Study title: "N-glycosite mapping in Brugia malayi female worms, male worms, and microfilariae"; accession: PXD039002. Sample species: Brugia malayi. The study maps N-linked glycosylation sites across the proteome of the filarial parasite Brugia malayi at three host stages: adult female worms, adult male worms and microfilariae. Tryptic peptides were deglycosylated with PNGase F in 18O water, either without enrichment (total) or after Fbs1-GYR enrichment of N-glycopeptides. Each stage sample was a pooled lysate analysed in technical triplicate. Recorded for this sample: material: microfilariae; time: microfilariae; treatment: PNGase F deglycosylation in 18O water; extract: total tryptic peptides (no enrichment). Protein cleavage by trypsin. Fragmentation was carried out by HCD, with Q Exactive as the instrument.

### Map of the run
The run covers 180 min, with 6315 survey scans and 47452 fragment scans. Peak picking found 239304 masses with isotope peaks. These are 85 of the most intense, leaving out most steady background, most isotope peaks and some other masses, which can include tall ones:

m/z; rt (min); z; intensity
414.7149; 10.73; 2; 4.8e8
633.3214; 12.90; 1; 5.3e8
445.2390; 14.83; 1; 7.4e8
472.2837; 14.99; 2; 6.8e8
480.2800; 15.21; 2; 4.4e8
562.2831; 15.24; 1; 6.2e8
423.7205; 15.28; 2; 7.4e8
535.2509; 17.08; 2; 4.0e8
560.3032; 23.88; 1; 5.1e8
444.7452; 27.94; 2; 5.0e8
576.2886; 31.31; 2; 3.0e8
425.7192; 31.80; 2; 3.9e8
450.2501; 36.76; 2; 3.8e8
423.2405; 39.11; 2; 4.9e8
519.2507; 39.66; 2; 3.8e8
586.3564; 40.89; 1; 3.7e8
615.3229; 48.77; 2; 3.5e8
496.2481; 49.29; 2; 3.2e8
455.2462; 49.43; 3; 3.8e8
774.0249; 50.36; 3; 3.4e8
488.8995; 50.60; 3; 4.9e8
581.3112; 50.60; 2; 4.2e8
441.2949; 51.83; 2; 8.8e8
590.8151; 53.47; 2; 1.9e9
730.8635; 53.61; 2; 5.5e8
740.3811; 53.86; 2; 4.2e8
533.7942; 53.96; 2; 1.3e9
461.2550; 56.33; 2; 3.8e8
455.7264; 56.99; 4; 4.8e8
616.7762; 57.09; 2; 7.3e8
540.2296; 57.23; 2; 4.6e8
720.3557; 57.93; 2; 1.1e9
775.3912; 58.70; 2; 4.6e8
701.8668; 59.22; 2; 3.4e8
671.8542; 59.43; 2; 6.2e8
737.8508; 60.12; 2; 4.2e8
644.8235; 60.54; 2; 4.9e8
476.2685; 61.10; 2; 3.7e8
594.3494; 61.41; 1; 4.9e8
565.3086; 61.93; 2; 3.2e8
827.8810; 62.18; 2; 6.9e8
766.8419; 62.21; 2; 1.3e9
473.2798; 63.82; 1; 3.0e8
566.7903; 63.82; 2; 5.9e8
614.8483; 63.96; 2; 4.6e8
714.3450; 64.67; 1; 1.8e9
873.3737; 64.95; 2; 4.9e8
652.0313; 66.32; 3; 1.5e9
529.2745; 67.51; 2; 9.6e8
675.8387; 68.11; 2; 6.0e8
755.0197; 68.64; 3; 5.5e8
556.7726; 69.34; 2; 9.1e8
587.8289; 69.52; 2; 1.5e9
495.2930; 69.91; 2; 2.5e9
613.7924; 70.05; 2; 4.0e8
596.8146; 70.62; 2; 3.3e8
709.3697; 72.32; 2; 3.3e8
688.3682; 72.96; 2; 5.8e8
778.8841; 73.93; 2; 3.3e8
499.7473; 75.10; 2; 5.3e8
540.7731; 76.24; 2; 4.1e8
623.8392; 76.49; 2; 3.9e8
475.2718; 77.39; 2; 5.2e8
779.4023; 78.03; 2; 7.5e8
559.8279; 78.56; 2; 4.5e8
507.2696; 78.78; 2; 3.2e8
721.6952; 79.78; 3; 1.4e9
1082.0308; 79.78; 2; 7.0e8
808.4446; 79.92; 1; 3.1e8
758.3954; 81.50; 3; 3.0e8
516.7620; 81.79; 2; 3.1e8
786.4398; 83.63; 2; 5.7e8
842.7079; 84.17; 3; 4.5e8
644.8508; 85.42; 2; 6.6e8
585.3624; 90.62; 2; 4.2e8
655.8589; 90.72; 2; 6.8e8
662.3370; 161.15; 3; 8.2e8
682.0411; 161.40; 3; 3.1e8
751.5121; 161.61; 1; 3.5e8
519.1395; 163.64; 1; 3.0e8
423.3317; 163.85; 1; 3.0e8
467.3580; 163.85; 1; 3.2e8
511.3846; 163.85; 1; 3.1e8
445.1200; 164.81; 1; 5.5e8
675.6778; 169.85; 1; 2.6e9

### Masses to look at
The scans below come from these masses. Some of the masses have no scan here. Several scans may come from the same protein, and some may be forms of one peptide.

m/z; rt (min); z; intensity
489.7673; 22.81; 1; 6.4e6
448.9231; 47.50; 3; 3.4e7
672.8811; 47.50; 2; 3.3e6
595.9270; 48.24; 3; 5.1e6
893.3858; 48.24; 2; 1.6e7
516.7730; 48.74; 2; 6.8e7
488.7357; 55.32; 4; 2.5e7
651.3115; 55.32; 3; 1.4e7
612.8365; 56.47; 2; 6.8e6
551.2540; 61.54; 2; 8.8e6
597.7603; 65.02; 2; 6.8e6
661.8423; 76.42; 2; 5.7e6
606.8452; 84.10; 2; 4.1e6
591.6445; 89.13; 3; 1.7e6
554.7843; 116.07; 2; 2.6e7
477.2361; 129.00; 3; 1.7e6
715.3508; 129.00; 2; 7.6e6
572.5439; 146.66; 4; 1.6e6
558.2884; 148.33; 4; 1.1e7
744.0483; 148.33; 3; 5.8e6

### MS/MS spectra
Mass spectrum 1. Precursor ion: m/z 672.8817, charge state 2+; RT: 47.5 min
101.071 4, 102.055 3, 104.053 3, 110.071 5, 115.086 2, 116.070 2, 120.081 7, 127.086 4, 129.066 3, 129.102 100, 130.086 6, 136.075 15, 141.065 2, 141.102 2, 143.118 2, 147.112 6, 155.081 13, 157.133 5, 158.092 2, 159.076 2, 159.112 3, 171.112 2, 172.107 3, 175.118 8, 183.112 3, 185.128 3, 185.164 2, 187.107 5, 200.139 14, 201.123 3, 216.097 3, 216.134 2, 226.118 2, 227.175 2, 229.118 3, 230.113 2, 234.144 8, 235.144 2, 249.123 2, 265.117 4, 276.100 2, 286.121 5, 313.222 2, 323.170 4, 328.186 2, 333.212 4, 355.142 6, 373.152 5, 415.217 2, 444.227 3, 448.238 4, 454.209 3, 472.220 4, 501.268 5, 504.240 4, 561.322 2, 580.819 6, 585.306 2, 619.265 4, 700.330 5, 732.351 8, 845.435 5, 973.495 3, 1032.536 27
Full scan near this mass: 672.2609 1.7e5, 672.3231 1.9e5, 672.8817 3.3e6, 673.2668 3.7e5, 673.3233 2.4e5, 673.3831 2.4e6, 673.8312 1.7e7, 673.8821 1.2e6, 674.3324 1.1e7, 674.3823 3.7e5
Peak labels: 147.112 y_1, 234.144 y_2, 333.212 y_3, 448.238 y_4, 561.322 y_5, 1032.536 y_10, 580.819 y_11++, 185.128 b_2, 313.222 b_3, 129.102 y_1-H2O, 130.086 y_1-NH3, 216.134 y_2-H2O, 157.133 a_2, 276.100 int GMS, 286.121 int PGM, 328.186 int VID, 373.152 int PGMS, 415.217 int SVID, 472.220 int PGMSV, 585.306 int PGMSVI, 104.053 imm. M
Putative peptide: IAKPGMSVIDVSK
Match confidence: near certain
From: Bm6643 (Bm6643, A0A0H5S5Z2)

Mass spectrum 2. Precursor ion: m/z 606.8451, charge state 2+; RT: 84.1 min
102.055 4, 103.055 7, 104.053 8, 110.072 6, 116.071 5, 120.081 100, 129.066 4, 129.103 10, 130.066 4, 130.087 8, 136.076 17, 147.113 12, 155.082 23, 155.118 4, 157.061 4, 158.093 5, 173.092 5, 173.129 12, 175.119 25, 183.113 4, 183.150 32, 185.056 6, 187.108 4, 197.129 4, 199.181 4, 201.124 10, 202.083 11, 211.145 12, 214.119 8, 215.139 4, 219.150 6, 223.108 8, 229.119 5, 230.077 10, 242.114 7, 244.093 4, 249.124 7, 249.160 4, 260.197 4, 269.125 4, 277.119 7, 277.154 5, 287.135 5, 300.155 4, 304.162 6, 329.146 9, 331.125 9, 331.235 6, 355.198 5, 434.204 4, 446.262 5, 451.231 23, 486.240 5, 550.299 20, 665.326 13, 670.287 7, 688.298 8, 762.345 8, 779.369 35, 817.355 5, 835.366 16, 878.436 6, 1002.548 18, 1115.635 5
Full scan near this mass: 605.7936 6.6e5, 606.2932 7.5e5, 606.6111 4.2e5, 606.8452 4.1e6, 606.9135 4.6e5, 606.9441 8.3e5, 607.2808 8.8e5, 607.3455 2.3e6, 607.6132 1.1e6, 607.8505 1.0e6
Peak labels: 147.113 y_1, 260.197 y_2, 331.235 y_3, 446.262 y_4, 1002.548 y_9, 1115.635 y_10, 211.145 b_2, 129.103 y_1-H2O, 130.087 y_1-NH3, 183.150 a_2, 102.055 imm. E
Putative peptide: PLSNELIDALK
Match confidence: very likely
From: Mitochondrial glycoprotein (Bma-cri-3, A0A4E9F3S9)

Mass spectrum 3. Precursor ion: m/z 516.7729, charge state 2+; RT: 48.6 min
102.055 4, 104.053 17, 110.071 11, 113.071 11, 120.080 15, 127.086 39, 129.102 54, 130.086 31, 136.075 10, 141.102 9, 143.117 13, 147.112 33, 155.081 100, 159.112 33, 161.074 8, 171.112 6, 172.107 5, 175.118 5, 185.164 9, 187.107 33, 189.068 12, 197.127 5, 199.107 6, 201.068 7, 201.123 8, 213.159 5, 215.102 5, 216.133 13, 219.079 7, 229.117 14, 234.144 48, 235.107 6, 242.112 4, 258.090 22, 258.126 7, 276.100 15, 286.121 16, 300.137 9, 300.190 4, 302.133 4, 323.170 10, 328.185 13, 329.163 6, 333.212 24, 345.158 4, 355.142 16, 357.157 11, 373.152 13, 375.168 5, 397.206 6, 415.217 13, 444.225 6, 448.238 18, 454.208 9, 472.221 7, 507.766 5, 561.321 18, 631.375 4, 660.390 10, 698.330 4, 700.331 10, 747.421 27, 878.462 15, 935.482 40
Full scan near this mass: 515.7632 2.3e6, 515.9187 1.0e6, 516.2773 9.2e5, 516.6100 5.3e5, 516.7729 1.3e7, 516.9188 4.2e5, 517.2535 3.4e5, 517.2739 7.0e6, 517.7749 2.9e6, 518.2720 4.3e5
Relative to scan 1, this peptide measures about 312.22 Da lighter. Shared peaks include scan 1's y_1, y_2, y_3, y_4 and y_5.
Peak labels: 147.112 y_1, 234.144 y_2, 333.212 y_3, 448.238 y_4, 561.321 y_5, 660.390 y_6, 747.421 y_7, 878.462 y_8, 935.482 y_9, 155.081 b_2, 286.121 b_3, 373.152 b_4, 472.221 b_5, 700.331 b_7, 129.102 y_1-H2O, 130.086 y_1-NH3, 216.133 y_2-H2O, 355.142 b_4-H2O, 454.208 b_5-H2O, 127.086 a_2, 258.126 a_3, 345.158 a_4, 444.225 a_5, 507.766 p-H2O++, 159.112 int SV-CO, 161.074 int GM-CO, 185.164 int VI-CO, 187.107 int SV, 189.068 int GM, 201.068 int MS-H2O, 201.123 int ID-CO, 213.159 int VI, 215.102 int DV, 219.079 int MS, 229.117 int ID, 258.090 int GMS-H2O, 276.100 int GMS, 300.190 int SVI, 302.133 int DVS, 328.185 int VID, 375.168 int GMSV, 415.217 int SVID, 104.053 imm. M
Putative peptide: PGMSVIDVSK
Match confidence: near certain
From: Bm6643 (Bm6643, A0A0H5S5Z2)

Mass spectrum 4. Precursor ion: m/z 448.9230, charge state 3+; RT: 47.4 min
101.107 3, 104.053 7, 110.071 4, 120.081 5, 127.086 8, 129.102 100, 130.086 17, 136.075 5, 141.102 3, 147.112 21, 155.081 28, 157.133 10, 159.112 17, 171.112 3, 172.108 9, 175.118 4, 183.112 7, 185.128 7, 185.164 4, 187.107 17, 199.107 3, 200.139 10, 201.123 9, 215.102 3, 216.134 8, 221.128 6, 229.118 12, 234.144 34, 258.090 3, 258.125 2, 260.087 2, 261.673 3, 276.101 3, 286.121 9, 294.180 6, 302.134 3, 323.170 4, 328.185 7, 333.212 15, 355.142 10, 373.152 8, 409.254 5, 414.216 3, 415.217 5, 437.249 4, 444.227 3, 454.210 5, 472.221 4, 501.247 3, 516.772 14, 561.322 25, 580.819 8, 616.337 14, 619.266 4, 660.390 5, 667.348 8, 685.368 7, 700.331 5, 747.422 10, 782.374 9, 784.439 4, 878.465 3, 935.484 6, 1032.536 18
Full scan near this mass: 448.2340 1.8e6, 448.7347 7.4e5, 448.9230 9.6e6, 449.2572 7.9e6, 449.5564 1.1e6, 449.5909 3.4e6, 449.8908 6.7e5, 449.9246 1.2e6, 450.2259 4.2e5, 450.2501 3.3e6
Same neutral mass as scan 1, at another charge and at about the same time. Recurring here: that scan's b_2, y_1, y_2, y_3, y_5, y_10 and y_11++.
Peak labels: 147.112 y_1, 234.144 y_2, 333.212 y_3, 561.322 y_5, 660.390 y_6, 747.422 y_7, 878.465 y_8, 935.484 y_9, 1032.536 y_10, 516.772 y_10++, 580.819 y_11++, 616.337 y_12++, 185.128 b_2, 685.368 b_7, 784.439 b_8, 129.102 y_1-H2O, 130.086 y_1-NH3, 216.134 y_2-H2O, 157.133 a_2, 258.090 int GMS-H2O, 276.101 int GMS, 286.121 int PGM, 302.134 int DVS, 328.185 int VID, 373.152 int PGMS, 414.216 int KPGM, 415.217 int SVID, 472.221 int PGMSV, 101.107 imm. K, 104.053 imm. M
Putative peptide: IAKPGMSVIDVSK
Match confidence: near certain
From: Bm6643 (Bm6643, A0A0H5S5Z2)

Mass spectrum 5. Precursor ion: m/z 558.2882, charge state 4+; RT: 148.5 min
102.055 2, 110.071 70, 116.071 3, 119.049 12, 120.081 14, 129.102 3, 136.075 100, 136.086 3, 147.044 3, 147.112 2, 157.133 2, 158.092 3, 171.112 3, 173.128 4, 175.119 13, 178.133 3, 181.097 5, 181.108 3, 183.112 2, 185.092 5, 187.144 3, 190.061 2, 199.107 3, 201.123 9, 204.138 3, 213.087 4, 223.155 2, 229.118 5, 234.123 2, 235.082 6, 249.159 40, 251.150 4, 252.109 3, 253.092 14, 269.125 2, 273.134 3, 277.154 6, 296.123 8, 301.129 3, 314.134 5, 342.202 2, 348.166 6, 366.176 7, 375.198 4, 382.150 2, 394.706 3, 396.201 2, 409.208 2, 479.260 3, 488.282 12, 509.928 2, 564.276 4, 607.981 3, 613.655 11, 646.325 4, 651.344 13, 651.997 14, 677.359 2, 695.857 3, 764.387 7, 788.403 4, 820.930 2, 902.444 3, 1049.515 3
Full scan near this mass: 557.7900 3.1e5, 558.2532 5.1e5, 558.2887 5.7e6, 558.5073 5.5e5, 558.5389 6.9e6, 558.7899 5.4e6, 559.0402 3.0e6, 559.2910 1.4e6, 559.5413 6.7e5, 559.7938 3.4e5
Peak labels: 175.119 y_1, 375.198 y_3, 488.282 y_4, 651.344 y_5, 788.403 y_6, 394.706 y_6++, 902.444 y_7, 1049.515 y_8, 695.857 y_11++, 764.387 y_12++, 509.928 y_12+++, 820.930 y_13++, 613.655 y_15+++, 651.997 y_16+++, 277.154 b_2, 158.092 y_1-NH3, 249.159 a_2, 171.112 int PT-CO, 181.097 int PT-H2O, 185.092 int DP-CO, 199.107 int PT, 201.123 int ID-CO, 213.087 int DP, 223.155 int LH-CO, 229.118 int ID, 251.150 int LH, 252.109 int NH, 253.092 int HD, 273.134 int HY-CO, 296.123 int DPT-H2O, 301.129 int HY, 314.134 int DPT, 342.202 int DLL, 366.176 int LHD, 479.260 int LHDL, 564.276 int PTLHD, 677.359 int PTLHDL, 102.055 imm. E, 110.071 imm. H, 120.081 imm. F, 136.075 imm. Y
Putative peptide: YIDPTLHDLLFNHYLAER
Match confidence: near certain
From: Mitochondrial glycoprotein (Bma-cri-3, A0A4E9F3S9)

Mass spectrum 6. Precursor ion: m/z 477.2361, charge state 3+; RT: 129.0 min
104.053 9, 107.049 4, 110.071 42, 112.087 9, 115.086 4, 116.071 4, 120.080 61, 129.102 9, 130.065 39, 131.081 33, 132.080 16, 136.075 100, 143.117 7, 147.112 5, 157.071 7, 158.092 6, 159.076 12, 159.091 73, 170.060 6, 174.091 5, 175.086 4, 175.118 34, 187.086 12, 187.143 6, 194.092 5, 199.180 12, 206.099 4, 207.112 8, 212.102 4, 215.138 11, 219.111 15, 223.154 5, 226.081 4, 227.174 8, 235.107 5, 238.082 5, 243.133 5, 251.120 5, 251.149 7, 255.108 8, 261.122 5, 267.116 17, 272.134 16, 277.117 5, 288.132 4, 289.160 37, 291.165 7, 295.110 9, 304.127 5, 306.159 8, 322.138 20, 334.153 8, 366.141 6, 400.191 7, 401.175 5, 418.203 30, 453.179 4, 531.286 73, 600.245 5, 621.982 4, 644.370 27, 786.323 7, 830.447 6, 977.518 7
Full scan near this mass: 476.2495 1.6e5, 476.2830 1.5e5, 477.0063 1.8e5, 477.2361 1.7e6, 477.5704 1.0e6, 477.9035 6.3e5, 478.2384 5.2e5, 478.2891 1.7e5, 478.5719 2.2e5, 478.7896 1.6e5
Peak labels: 175.118 y_1, 289.160 y_2, 418.203 y_3, 531.286 y_4, 644.370 y_5, 830.447 y_6, 977.518 y_7, 159.076 b_2, 322.138 b_3, 453.179 b_4, 600.245 b_5, 786.323 b_6, 158.092 y_1-NH3, 272.134 y_2-NH3, 400.191 y_3-H2O, 401.175 y_3-NH3, 304.127 b_3-H2O, 131.081 a_2, 199.180 int LL-CO, 207.112 int AY-CO, 215.138 int LE-CO, 227.174 int LL, 235.107 int AY, 243.133 int LE, 267.116 int YM-CO, 295.110 int YM, 306.159 int FW-CO, 334.153 int FW, 104.053 imm. M, 112.087 imm. R-NH3, 120.080 imm. F, 136.075 imm. Y, 159.091 imm. W
Putative peptide: SAYMFWLLENR
Match confidence: near certain
From: Bm6643 (Bm6643, A0A0H5S5Z2)

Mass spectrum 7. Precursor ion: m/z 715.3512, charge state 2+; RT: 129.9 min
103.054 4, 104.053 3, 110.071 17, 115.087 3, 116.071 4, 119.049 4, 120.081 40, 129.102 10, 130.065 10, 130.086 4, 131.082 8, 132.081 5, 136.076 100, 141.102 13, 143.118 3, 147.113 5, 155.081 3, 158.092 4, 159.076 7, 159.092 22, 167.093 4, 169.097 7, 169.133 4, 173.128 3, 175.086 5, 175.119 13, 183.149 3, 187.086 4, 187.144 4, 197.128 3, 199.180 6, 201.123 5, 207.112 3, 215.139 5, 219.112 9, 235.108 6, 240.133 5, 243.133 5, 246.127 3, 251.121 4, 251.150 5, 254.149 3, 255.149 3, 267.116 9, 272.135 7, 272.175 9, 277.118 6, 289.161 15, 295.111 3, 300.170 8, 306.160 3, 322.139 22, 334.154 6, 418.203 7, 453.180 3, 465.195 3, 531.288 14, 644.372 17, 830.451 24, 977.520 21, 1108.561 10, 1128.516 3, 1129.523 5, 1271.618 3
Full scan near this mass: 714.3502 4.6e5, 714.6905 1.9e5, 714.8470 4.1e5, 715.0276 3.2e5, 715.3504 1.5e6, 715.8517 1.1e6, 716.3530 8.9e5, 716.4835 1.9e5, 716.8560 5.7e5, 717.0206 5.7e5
Same neutral mass as scan 6, in a different charge state. Recurring here: that scan's b_4, y_1, y_2, y_3, y_4, y_5, y_6 and y_7.
Peak labels: 175.119 y_1, 289.161 y_2, 418.203 y_3, 531.288 y_4, 644.372 y_5, 830.451 y_6, 977.520 y_7, 1108.561 y_8, 1271.618 y_9, 159.076 b_2, 322.139 b_3, 453.180 b_4, 158.092 y_1-NH3, 272.135 y_2-NH3, 131.082 a_2, 207.112 int AY-CO, 215.139 int LE-CO, 235.108 int AY, 243.133 int LE, 267.116 int YM-CO, 272.175 int WL-CO, 295.111 int YM, 300.170 int WL, 306.160 int FW-CO, 334.154 int FW, 465.195 int MFW, 104.053 imm. M, 120.081 imm. F, 136.076 imm. Y, 159.092 imm. W
Putative peptide: SAYMFWLLENR
Match confidence: near certain
From: Bm6643 (Bm6643, A0A0H5S5Z2)

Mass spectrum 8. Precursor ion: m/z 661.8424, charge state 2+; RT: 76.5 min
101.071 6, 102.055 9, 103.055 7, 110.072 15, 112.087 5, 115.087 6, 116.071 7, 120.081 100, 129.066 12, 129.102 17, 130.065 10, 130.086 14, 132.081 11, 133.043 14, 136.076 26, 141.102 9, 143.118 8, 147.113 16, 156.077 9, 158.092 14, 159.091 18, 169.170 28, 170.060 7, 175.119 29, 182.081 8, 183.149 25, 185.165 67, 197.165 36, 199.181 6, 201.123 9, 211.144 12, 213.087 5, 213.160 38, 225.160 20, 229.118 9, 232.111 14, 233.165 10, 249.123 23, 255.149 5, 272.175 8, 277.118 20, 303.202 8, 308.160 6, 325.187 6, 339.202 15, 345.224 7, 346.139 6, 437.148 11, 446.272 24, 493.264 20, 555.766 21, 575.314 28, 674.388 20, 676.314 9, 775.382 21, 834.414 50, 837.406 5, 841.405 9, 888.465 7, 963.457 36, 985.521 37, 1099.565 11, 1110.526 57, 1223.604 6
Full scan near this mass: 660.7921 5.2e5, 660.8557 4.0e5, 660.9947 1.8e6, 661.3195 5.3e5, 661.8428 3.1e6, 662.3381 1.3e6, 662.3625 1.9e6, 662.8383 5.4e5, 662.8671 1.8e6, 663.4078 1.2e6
Peak labels: 175.119 y_1, 345.224 y_3, 446.272 y_4, 575.314 y_5, 674.388 y_6, 834.414 y_7, 963.457 y_8, 1110.526 y_9, 555.766 y_9++, 1223.604 y_10, 213.160 b_2, 158.092 y_1-NH3, 185.165 a_2, 201.123 int VE-CO, 229.118 int VE, 249.123 int FE-CO, 277.118 int FE, 437.148 int FEC(cam), 102.055 imm. E, 112.087 imm. R-NH3, 120.081 imm. F, 133.043 imm. C(cam)
Putative peptide: VLFEC(cam)VETGLR
Match confidence: near certain
From: Valine--tRNA ligase (Bma-glp-4, A0A4E9EZG4)

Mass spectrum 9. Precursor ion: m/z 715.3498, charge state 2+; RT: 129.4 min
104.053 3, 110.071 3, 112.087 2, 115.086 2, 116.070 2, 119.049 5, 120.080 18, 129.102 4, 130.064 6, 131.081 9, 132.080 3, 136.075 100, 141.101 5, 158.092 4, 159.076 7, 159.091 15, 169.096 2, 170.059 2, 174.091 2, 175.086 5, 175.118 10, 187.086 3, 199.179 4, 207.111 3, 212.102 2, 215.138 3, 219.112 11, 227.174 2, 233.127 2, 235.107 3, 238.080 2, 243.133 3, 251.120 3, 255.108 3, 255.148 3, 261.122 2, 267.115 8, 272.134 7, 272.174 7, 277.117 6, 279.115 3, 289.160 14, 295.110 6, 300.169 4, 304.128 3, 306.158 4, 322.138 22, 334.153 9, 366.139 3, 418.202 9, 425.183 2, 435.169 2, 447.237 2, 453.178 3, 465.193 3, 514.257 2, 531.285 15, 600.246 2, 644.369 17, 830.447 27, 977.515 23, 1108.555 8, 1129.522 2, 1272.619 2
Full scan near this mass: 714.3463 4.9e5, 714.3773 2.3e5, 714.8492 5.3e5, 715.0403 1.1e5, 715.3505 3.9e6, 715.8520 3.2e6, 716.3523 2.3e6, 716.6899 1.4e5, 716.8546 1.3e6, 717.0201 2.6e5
Same neutral mass as scan 6, in a different charge state and at about the same time. The peaks in common include that scan's b_5, y_1, y_2, y_3, y_4, y_5, y_6 and y_7.
Peak labels: 175.118 y_1, 289.160 y_2, 418.202 y_3, 531.285 y_4, 644.369 y_5, 830.447 y_6, 977.515 y_7, 1108.555 y_8, 159.076 b_2, 322.138 b_3, 453.178 b_4, 600.246 b_5, 158.092 y_1-NH3, 272.134 y_2-NH3, 514.257 y_4-NH3, 304.128 b_3-H2O, 435.169 b_4-H2O, 131.081 a_2, 425.183 a_4, 199.179 int LL-CO, 207.111 int AY-CO, 215.138 int LE-CO, 227.174 int LL, 235.107 int AY, 243.133 int LE, 251.120 int MF-CO, 267.115 int YM-CO, 272.174 int WL-CO, 279.115 int MF, 295.110 int YM, 300.169 int WL, 306.158 int FW-CO, 334.153 int FW, 447.237 int FWL, 465.193 int MFW, 104.053 imm. M, 112.087 imm. R-NH3, 120.080 imm. F, 136.075 imm. Y, 159.091 imm. W
Putative peptide: SAYMFWLLENR
Match confidence: near certain
From: Bm6643 (Bm6643, A0A0H5S5Z2)

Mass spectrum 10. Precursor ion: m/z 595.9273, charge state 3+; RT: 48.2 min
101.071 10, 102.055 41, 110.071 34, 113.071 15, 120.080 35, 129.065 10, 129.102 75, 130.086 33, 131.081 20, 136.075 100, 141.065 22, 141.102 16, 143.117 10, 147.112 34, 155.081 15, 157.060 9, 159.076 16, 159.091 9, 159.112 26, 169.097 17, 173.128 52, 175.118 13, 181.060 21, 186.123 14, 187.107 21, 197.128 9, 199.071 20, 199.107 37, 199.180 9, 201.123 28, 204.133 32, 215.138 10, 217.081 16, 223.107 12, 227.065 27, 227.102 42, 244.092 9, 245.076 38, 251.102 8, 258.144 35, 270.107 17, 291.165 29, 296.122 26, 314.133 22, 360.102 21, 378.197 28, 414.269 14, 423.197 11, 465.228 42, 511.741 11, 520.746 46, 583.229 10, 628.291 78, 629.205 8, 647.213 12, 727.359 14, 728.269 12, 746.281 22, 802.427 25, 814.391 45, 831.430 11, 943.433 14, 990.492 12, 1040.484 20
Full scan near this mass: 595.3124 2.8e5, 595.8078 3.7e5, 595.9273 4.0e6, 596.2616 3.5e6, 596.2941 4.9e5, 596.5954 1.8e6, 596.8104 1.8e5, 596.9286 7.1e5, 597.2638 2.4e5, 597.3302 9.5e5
Peak labels: 147.112 y_1, 204.133 y_2, 291.165 y_3, 378.197 y_4, 465.228 y_5, 628.291 y_6, 727.359 y_7, 814.391 y_8, 943.433 y_9, 1040.484 y_10, 520.746 y_10++, 159.076 b_2, 647.213 b_6, 746.281 b_7, 129.102 y_1-H2O, 130.086 y_1-NH3, 186.123 y_2-H2O, 187.107 y_2-NH3, 511.741 y_10-H2O++, 141.065 b_2-H2O, 270.107 b_3-H2O, 629.205 b_6-H2O, 728.269 b_7-H2O, 131.081 a_2, 197.128 int VP, 199.071 int ES-H2O, 199.107 int PE-CO, 217.081 int ES, 223.107 int YS-CO, 227.065 int ED-H2O, 227.102 int PE, 245.076 int ED, 251.102 int YS, 296.122 int PES-H2O, 314.133 int PES, 360.102 int DED, 102.055 imm. E, 136.075 imm. Y
Putative peptide: GTEDEDVPESVYSSSGK
Match confidence: near certain
From: Mitochondrial glycoprotein (Bma-cri-3, A0A4E9F3S9)

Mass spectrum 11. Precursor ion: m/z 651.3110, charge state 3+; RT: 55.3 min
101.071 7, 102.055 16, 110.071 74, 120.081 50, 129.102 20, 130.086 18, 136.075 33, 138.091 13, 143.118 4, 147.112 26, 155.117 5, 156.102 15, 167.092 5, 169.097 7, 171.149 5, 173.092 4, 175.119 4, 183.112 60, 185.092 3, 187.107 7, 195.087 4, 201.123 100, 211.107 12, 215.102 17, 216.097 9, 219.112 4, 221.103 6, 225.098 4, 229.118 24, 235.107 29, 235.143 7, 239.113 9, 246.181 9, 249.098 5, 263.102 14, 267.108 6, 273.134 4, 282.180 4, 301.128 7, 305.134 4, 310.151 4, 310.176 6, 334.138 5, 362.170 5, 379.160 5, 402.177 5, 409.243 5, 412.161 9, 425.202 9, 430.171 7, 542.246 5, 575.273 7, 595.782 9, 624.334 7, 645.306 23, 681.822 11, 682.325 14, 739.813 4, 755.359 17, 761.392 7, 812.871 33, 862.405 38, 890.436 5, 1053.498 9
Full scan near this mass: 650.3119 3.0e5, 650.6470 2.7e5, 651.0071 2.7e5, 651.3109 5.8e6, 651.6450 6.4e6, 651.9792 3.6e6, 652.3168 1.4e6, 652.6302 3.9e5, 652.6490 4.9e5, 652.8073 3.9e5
Peak labels: 147.112 y_1, 246.181 y_2, 409.243 y_3, 624.334 y_5, 761.392 y_6, 890.436 y_7, 1053.498 y_8, 595.782 y_9++, 681.822 y_11++, 755.359 y_12++, 812.871 y_13++, 542.246 y_13+++, 862.405 y_14++, 575.273 y_14+++, 229.118 b_2, 129.102 y_1-H2O, 130.086 y_1-NH3, 211.107 b_2-H2O, 310.176 b_3-H2O, 425.202 b_4-H2O, 102.055 a_1, 201.123 a_2, 645.306 p-H2O+++, 173.092 int AT, 187.107 int VD-CO, 215.102 int VD, 216.097 int SQ, 219.112 int FA, 221.103 int TH-H2O, 225.098 int HS, 235.107 int DF-CO, 239.113 int TH, 249.098 int EH-H2O, 263.102 int DF, 267.108 int EH, 273.134 int HY-CO, 301.128 int HY, 310.151 int ATH, 334.138 int DFA, 362.170 int VDF, 379.160 int SQY, 402.177 int THY, 412.161 int HYE-H2O, 430.171 int HYE, 101.071 imm. Q, 110.071 imm. H, 120.081 imm. F, 136.075 imm. Y, 682.325 y_11++ 13C
Putative peptide: EVVDFATHYEHSQYVK
Match confidence: near certain
From: Mitochondrial glycoprotein (Bma-cri-3, A0A4E9F3S9)

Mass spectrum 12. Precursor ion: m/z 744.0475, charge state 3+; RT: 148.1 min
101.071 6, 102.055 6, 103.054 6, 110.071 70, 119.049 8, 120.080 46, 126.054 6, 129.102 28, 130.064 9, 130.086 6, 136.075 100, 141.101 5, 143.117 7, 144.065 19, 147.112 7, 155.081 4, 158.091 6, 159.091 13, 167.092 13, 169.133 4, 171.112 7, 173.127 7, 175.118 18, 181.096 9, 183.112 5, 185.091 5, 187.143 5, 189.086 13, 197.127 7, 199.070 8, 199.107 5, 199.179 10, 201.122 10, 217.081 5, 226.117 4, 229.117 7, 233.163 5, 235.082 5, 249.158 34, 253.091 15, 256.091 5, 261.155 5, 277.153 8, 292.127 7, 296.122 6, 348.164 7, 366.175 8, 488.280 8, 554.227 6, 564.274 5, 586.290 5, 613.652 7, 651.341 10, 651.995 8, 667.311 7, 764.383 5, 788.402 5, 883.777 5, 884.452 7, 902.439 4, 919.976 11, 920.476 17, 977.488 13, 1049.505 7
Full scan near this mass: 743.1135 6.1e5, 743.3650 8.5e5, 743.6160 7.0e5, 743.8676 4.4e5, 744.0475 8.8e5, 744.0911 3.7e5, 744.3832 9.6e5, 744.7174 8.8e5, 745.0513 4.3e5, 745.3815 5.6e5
The same neutral mass as scan 5, at another charge and at about the same time. Recurring here: scan 5's y_4, y_5, y_6, y_7, y_8, y_12++, y_15+++ and y_16+++.
Peak labels: 175.118 y_1, 488.280 y_4, 651.341 y_5, 788.402 y_6, 902.439 y_7, 1049.505 y_8, 764.383 y_12++, 919.976 y_15++, 613.652 y_15+++, 977.488 y_16++, 651.995 y_16+++, 277.153 b_2, 158.091 y_1-NH3, 249.158 a_2, 171.112 int PT-CO, 181.096 int PT-H2O, 199.107 int PT, 201.122 int ID-CO, 229.117 int ID, 253.091 int HD, 366.175 int LHD, 564.274 int PTLHD, 102.055 imm. E, 110.071 imm. H, 120.080 imm. F, 136.075 imm. Y, 920.476 y_15++ 13C
Putative peptide: YIDPTLHDLLFNHYLAER
Match confidence: near certain
From: Mitochondrial glycoprotein (Bma-cri-3, A0A4E9F3S9)

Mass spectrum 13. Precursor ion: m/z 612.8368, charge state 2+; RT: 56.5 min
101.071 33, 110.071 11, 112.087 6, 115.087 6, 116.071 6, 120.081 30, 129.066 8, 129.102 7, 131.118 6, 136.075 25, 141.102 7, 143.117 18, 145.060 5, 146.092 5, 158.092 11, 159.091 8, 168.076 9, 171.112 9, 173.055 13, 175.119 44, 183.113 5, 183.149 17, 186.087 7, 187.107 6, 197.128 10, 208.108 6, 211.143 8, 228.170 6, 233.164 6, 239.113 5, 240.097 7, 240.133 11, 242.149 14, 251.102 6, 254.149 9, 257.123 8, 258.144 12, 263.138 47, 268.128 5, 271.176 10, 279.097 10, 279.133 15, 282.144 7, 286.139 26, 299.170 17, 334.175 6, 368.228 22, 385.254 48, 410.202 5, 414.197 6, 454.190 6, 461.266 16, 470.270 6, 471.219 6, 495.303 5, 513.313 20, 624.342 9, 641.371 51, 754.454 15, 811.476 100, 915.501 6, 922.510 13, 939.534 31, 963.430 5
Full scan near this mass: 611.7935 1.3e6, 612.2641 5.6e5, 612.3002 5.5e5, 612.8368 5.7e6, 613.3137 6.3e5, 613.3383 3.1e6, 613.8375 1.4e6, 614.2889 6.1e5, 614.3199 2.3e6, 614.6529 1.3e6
Peak labels: 175.119 y_1, 385.254 y_3, 513.313 y_4, 641.371 y_5, 754.454 y_6, 811.476 y_7, 939.534 y_8, 470.270 y_8++, 173.055 b_2, 286.139 b_3, 414.197 b_4, 471.219 b_5, 158.092 y_1-NH3, 271.176 y_2-NH3, 368.228 y_3-NH3, 495.303 y_4-H2O, 624.342 y_5-NH3, 922.510 y_8-NH3, 268.128 b_3-H2O, 454.190 b_5-NH3, 145.060 a_2, 258.144 a_3, 143.117 int GL-CO, 171.112 int GL, 183.149 int PL-CO, 186.087 int QG, 211.143 int PL, 242.149 int LQ, 257.123 int QQ, 299.170 int GLQ, 101.071 imm. Q, 112.087 imm. R-NH3
Putative peptide: DGLQGIQQPLR
Match confidence: near certain
From: PID domain-containing protein (Bm7926, A0A4E9FCV7)

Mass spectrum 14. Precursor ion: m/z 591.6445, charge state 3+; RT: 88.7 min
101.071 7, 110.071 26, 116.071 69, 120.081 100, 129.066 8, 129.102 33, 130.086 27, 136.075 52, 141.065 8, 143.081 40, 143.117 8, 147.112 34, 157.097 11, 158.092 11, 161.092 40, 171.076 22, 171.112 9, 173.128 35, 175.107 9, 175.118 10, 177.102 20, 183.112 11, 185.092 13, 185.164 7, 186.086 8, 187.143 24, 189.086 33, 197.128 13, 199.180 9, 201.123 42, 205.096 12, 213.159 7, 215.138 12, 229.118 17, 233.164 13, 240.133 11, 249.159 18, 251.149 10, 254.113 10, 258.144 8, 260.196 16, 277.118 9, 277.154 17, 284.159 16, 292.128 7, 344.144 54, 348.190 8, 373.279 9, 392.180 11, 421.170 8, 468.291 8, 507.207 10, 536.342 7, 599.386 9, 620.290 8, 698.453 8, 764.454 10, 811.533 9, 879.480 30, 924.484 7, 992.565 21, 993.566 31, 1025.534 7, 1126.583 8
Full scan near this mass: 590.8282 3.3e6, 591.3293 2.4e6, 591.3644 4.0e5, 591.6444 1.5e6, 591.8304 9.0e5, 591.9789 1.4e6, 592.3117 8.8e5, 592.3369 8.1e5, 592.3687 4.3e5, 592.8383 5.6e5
Peak labels: 147.112 y_1, 468.291 y_4, 924.484 y_9, 1025.534 y_10, 1126.583 y_11, 201.123 b_2, 258.144 b_3, 129.102 y_1-H2O, 130.086 y_1-NH3, 183.112 b_2-H2O, 240.133 b_3-H2O, 173.128 a_2, 292.128 int SGF, 421.170 int SGFE, 110.071 imm. H, 120.081 imm. F
Putative peptide: ISGFEITTDGANVHLAK
Match confidence: very likely
From: Mitochondrial glycoprotein (Bma-cri-3, A0A4E9F3S9)
Another precursor seems to contribute: STLDDLYLLK (2+), giving 189.086 b_2, 260.196 y_2, 373.279 y_3, 536.342 y_4, 764.454 y_6, 879.480 y_7, 992.565 y_8

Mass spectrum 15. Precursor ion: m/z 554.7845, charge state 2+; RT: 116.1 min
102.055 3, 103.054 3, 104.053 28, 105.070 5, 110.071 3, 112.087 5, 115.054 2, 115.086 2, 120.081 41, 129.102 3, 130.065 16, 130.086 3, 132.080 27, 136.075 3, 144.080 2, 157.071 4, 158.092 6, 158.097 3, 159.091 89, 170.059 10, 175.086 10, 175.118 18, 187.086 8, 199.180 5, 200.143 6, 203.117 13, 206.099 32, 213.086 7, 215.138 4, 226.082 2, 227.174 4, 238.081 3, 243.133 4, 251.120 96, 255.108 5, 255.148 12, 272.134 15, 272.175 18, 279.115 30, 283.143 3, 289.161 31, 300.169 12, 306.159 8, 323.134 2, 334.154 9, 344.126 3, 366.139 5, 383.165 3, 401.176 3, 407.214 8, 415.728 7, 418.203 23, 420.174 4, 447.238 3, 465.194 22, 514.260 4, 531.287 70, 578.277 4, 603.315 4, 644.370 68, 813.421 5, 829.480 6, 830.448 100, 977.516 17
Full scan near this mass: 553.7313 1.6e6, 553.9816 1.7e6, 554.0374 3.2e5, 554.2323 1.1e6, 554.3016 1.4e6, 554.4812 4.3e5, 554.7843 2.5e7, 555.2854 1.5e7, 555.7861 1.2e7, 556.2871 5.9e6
Relative to scan 9, the neutral mass is about 321.13 Da lighter. The peaks in common include scan 9's y_1, y_2, y_3, y_4, y_5, y_6 and y_7. Moved by the same mass: scan 9's b_5 to 279.115 (b_2 here).
Peak labels: 175.118 y_1, 289.161 y_2, 418.203 y_3, 531.287 y_4, 644.370 y_5, 830.448 y_6, 415.728 y_6++, 977.516 y_7, 279.115 b_2, 465.194 b_3, 578.277 b_4, 158.092 y_1-NH3, 272.134 y_2-NH3, 401.176 y_3-NH3, 514.260 y_4-NH3, 813.421 y_6-NH3, 407.214 y_6-NH3++, 251.120 a_2, 199.180 int LL-CO, 215.138 int LE-CO, 227.174 int LL, 243.133 int LE, 272.175 int WL-CO, 300.169 int WL, 306.159 int FW-CO, 334.154 int FW, 447.238 int FWL, 102.055 imm. E, 104.053 imm. M, 112.087 imm. R-NH3, 120.081 imm. F, 159.091 imm. W
Putative peptide: MFWLLENR
Match confidence: near certain
From: Bm6643 (Bm6643, A0A0H5S5Z2)

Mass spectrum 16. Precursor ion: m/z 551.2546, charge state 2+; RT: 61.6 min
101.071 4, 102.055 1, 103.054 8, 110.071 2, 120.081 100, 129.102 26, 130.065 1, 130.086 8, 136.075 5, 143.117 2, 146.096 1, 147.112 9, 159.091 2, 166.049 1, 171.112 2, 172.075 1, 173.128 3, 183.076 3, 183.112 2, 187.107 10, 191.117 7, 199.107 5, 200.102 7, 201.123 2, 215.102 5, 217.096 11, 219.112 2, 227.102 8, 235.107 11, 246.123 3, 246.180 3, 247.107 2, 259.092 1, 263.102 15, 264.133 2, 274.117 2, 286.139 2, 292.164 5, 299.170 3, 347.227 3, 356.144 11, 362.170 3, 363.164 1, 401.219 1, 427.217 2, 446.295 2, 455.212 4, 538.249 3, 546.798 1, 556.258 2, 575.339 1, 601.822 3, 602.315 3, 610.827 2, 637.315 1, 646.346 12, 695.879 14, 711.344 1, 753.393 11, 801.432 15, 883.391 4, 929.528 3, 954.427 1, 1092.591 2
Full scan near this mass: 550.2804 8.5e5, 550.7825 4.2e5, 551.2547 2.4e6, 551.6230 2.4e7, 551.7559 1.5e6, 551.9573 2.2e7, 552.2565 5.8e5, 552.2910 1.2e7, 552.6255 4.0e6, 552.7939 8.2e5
Peak labels: 147.112 y_1, 711.344 y_6, 883.391 y_8, 954.427 y_9, 219.112 b_2, 129.102 y_1-H2O, 130.086 y_1-NH3, 191.117 a_2, 120.081 imm. F, 159.091 imm. W
Putative peptide: FAGDSWGSFK
Match confidence: very likely
From: Bm2304 (Bm2304, A0A0J9XTP9)
Another precursor seems to contribute: FDVAQYKPEEVTVK (3+), giving 246.180 y_2, 263.102 b_2, 347.227 y_3, 362.170 b_3, 446.295 y_4, 575.339 y_5, 801.432 y_7, 929.528 y_8, 1092.591 y_9

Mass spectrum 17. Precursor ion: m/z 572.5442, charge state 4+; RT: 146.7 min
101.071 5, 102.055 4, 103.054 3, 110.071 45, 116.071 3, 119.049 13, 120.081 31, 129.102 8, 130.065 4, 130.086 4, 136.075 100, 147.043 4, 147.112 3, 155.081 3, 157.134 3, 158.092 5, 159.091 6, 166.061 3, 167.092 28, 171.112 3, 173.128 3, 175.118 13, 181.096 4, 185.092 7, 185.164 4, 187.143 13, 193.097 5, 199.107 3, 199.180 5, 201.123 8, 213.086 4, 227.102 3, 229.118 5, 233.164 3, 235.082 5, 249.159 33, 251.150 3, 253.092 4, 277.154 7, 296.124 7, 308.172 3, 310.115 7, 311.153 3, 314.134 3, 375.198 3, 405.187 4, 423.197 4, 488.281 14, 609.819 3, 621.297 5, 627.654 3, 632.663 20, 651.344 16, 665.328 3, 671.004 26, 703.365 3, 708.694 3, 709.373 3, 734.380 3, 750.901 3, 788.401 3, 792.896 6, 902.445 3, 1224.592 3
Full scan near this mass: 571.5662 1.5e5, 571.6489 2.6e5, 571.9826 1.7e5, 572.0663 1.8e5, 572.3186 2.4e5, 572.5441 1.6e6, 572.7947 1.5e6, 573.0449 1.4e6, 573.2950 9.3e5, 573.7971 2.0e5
Relative to scan 5, the neutral mass is about 57.02 Da heavier. The peaks in common include scan 5's b_2, y_1, y_3, y_4, y_5, y_6 and y_7. Moved by the same mass, divided by the ion's charge: that scan's y_12++ to 792.896, y_15+++ to 632.663, y_16+++ to 671.004.
Peak labels: 175.118 y_1, 375.198 y_3, 488.281 y_4, 651.344 y_5, 788.401 y_6, 902.445 y_7, 792.896 y_12++, 632.663 y_15+++, 671.004 y_16+++, 708.694 y_17+++, 277.154 b_2, 703.365 b_6, 158.092 y_1-NH3, 249.159 a_2, 171.112 int PT-CO, 181.096 int PT-H2O, 185.092 int DP-CO, 199.107 int PT, 201.123 int ID-CO, 213.086 int DP, 229.118 int ID, 296.124 int DPT-H2O, 308.172 int LH(cam), 310.115 int H(cam)D, 314.134 int DPT, 423.197 int LH(cam)D, 621.297 int PTLH(cam)D, 734.380 int PTLH(cam)DL, 102.055 imm. E, 110.071 imm. H, 120.081 imm. F, 136.075 imm. Y
Putative peptide: YIDPTLH(cam)DLLFNHYLAER
Match confidence: likely
From: Mitochondrial glycoprotein (Bma-cri-3, A0A4E9F3S9), if the peptide is right

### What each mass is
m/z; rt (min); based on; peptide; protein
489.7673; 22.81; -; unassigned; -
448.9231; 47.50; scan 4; IAKPGMSVIDVSK; Bm6643 (A0A0H5S5Z2)
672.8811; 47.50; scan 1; IAKPGMSVIDVSK; Bm6643 (A0A0H5S5Z2)
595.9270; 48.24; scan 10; GTEDEDVPESVYSSSGK; Bma-cri-3
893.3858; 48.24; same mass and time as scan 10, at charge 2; GTEDEDVPESVYSSSGK; Bma-cri-3
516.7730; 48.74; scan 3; PGMSVIDVSK; Bm6643 (A0A0H5S5Z2)
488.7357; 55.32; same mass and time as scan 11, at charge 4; EVVDFATHYEHSQYVK; Bma-cri-3
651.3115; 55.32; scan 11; EVVDFATHYEHSQYVK; Bma-cri-3
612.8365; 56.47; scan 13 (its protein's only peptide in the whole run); DGLQGIQQPLR; PID domain-containing protein (A0A4E9FCV7) (rests on one peptide)
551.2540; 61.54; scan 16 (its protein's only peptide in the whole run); FAGDSWGSFK; Bm2304 (A0A0J9XTP9) (rests on one peptide)
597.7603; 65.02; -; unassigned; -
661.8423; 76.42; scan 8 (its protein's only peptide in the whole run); VLFEC(cam)VETGLR; Bma-glp-4 (rests on one peptide)
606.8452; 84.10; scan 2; PLSNELIDALK; Bma-cri-3
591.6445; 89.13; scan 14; ISGFEITTDGANVHLAK; Bma-cri-3
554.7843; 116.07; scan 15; MFWLLENR; Bm6643 (A0A0H5S5Z2)
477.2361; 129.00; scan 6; SAYMFWLLENR; Bm6643 (A0A0H5S5Z2)
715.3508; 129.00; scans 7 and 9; SAYMFWLLENR; Bm6643 (A0A0H5S5Z2)
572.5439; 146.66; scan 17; YIDPTLH(cam)DLLFNHYLAER (uncertain); Bma-cri-3, if the peptide is right
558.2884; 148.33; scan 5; YIDPTLHDLLFNHYLAER; Bma-cri-3
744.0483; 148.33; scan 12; YIDPTLHDLLFNHYLAER; Bma-cri-3

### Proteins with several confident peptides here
- Scans 1, 3, 4, 6, 7, 9 and 15: 4 peptides of Bm6643 (Bm6643, A0A0H5S5Z2). These scans cover residues 79-89 and 92-104 of its 176 residues.
- Scans 2, 5, 10, 11, 12 and 14: 5 peptides of Mitochondrial glycoprotein (Bma-cri-3, A0A4E9F3S9). These scans cover residues 44-54, 76-92, 173-207 and 216-231 of its 242 residues. Scan 17 may belong here too.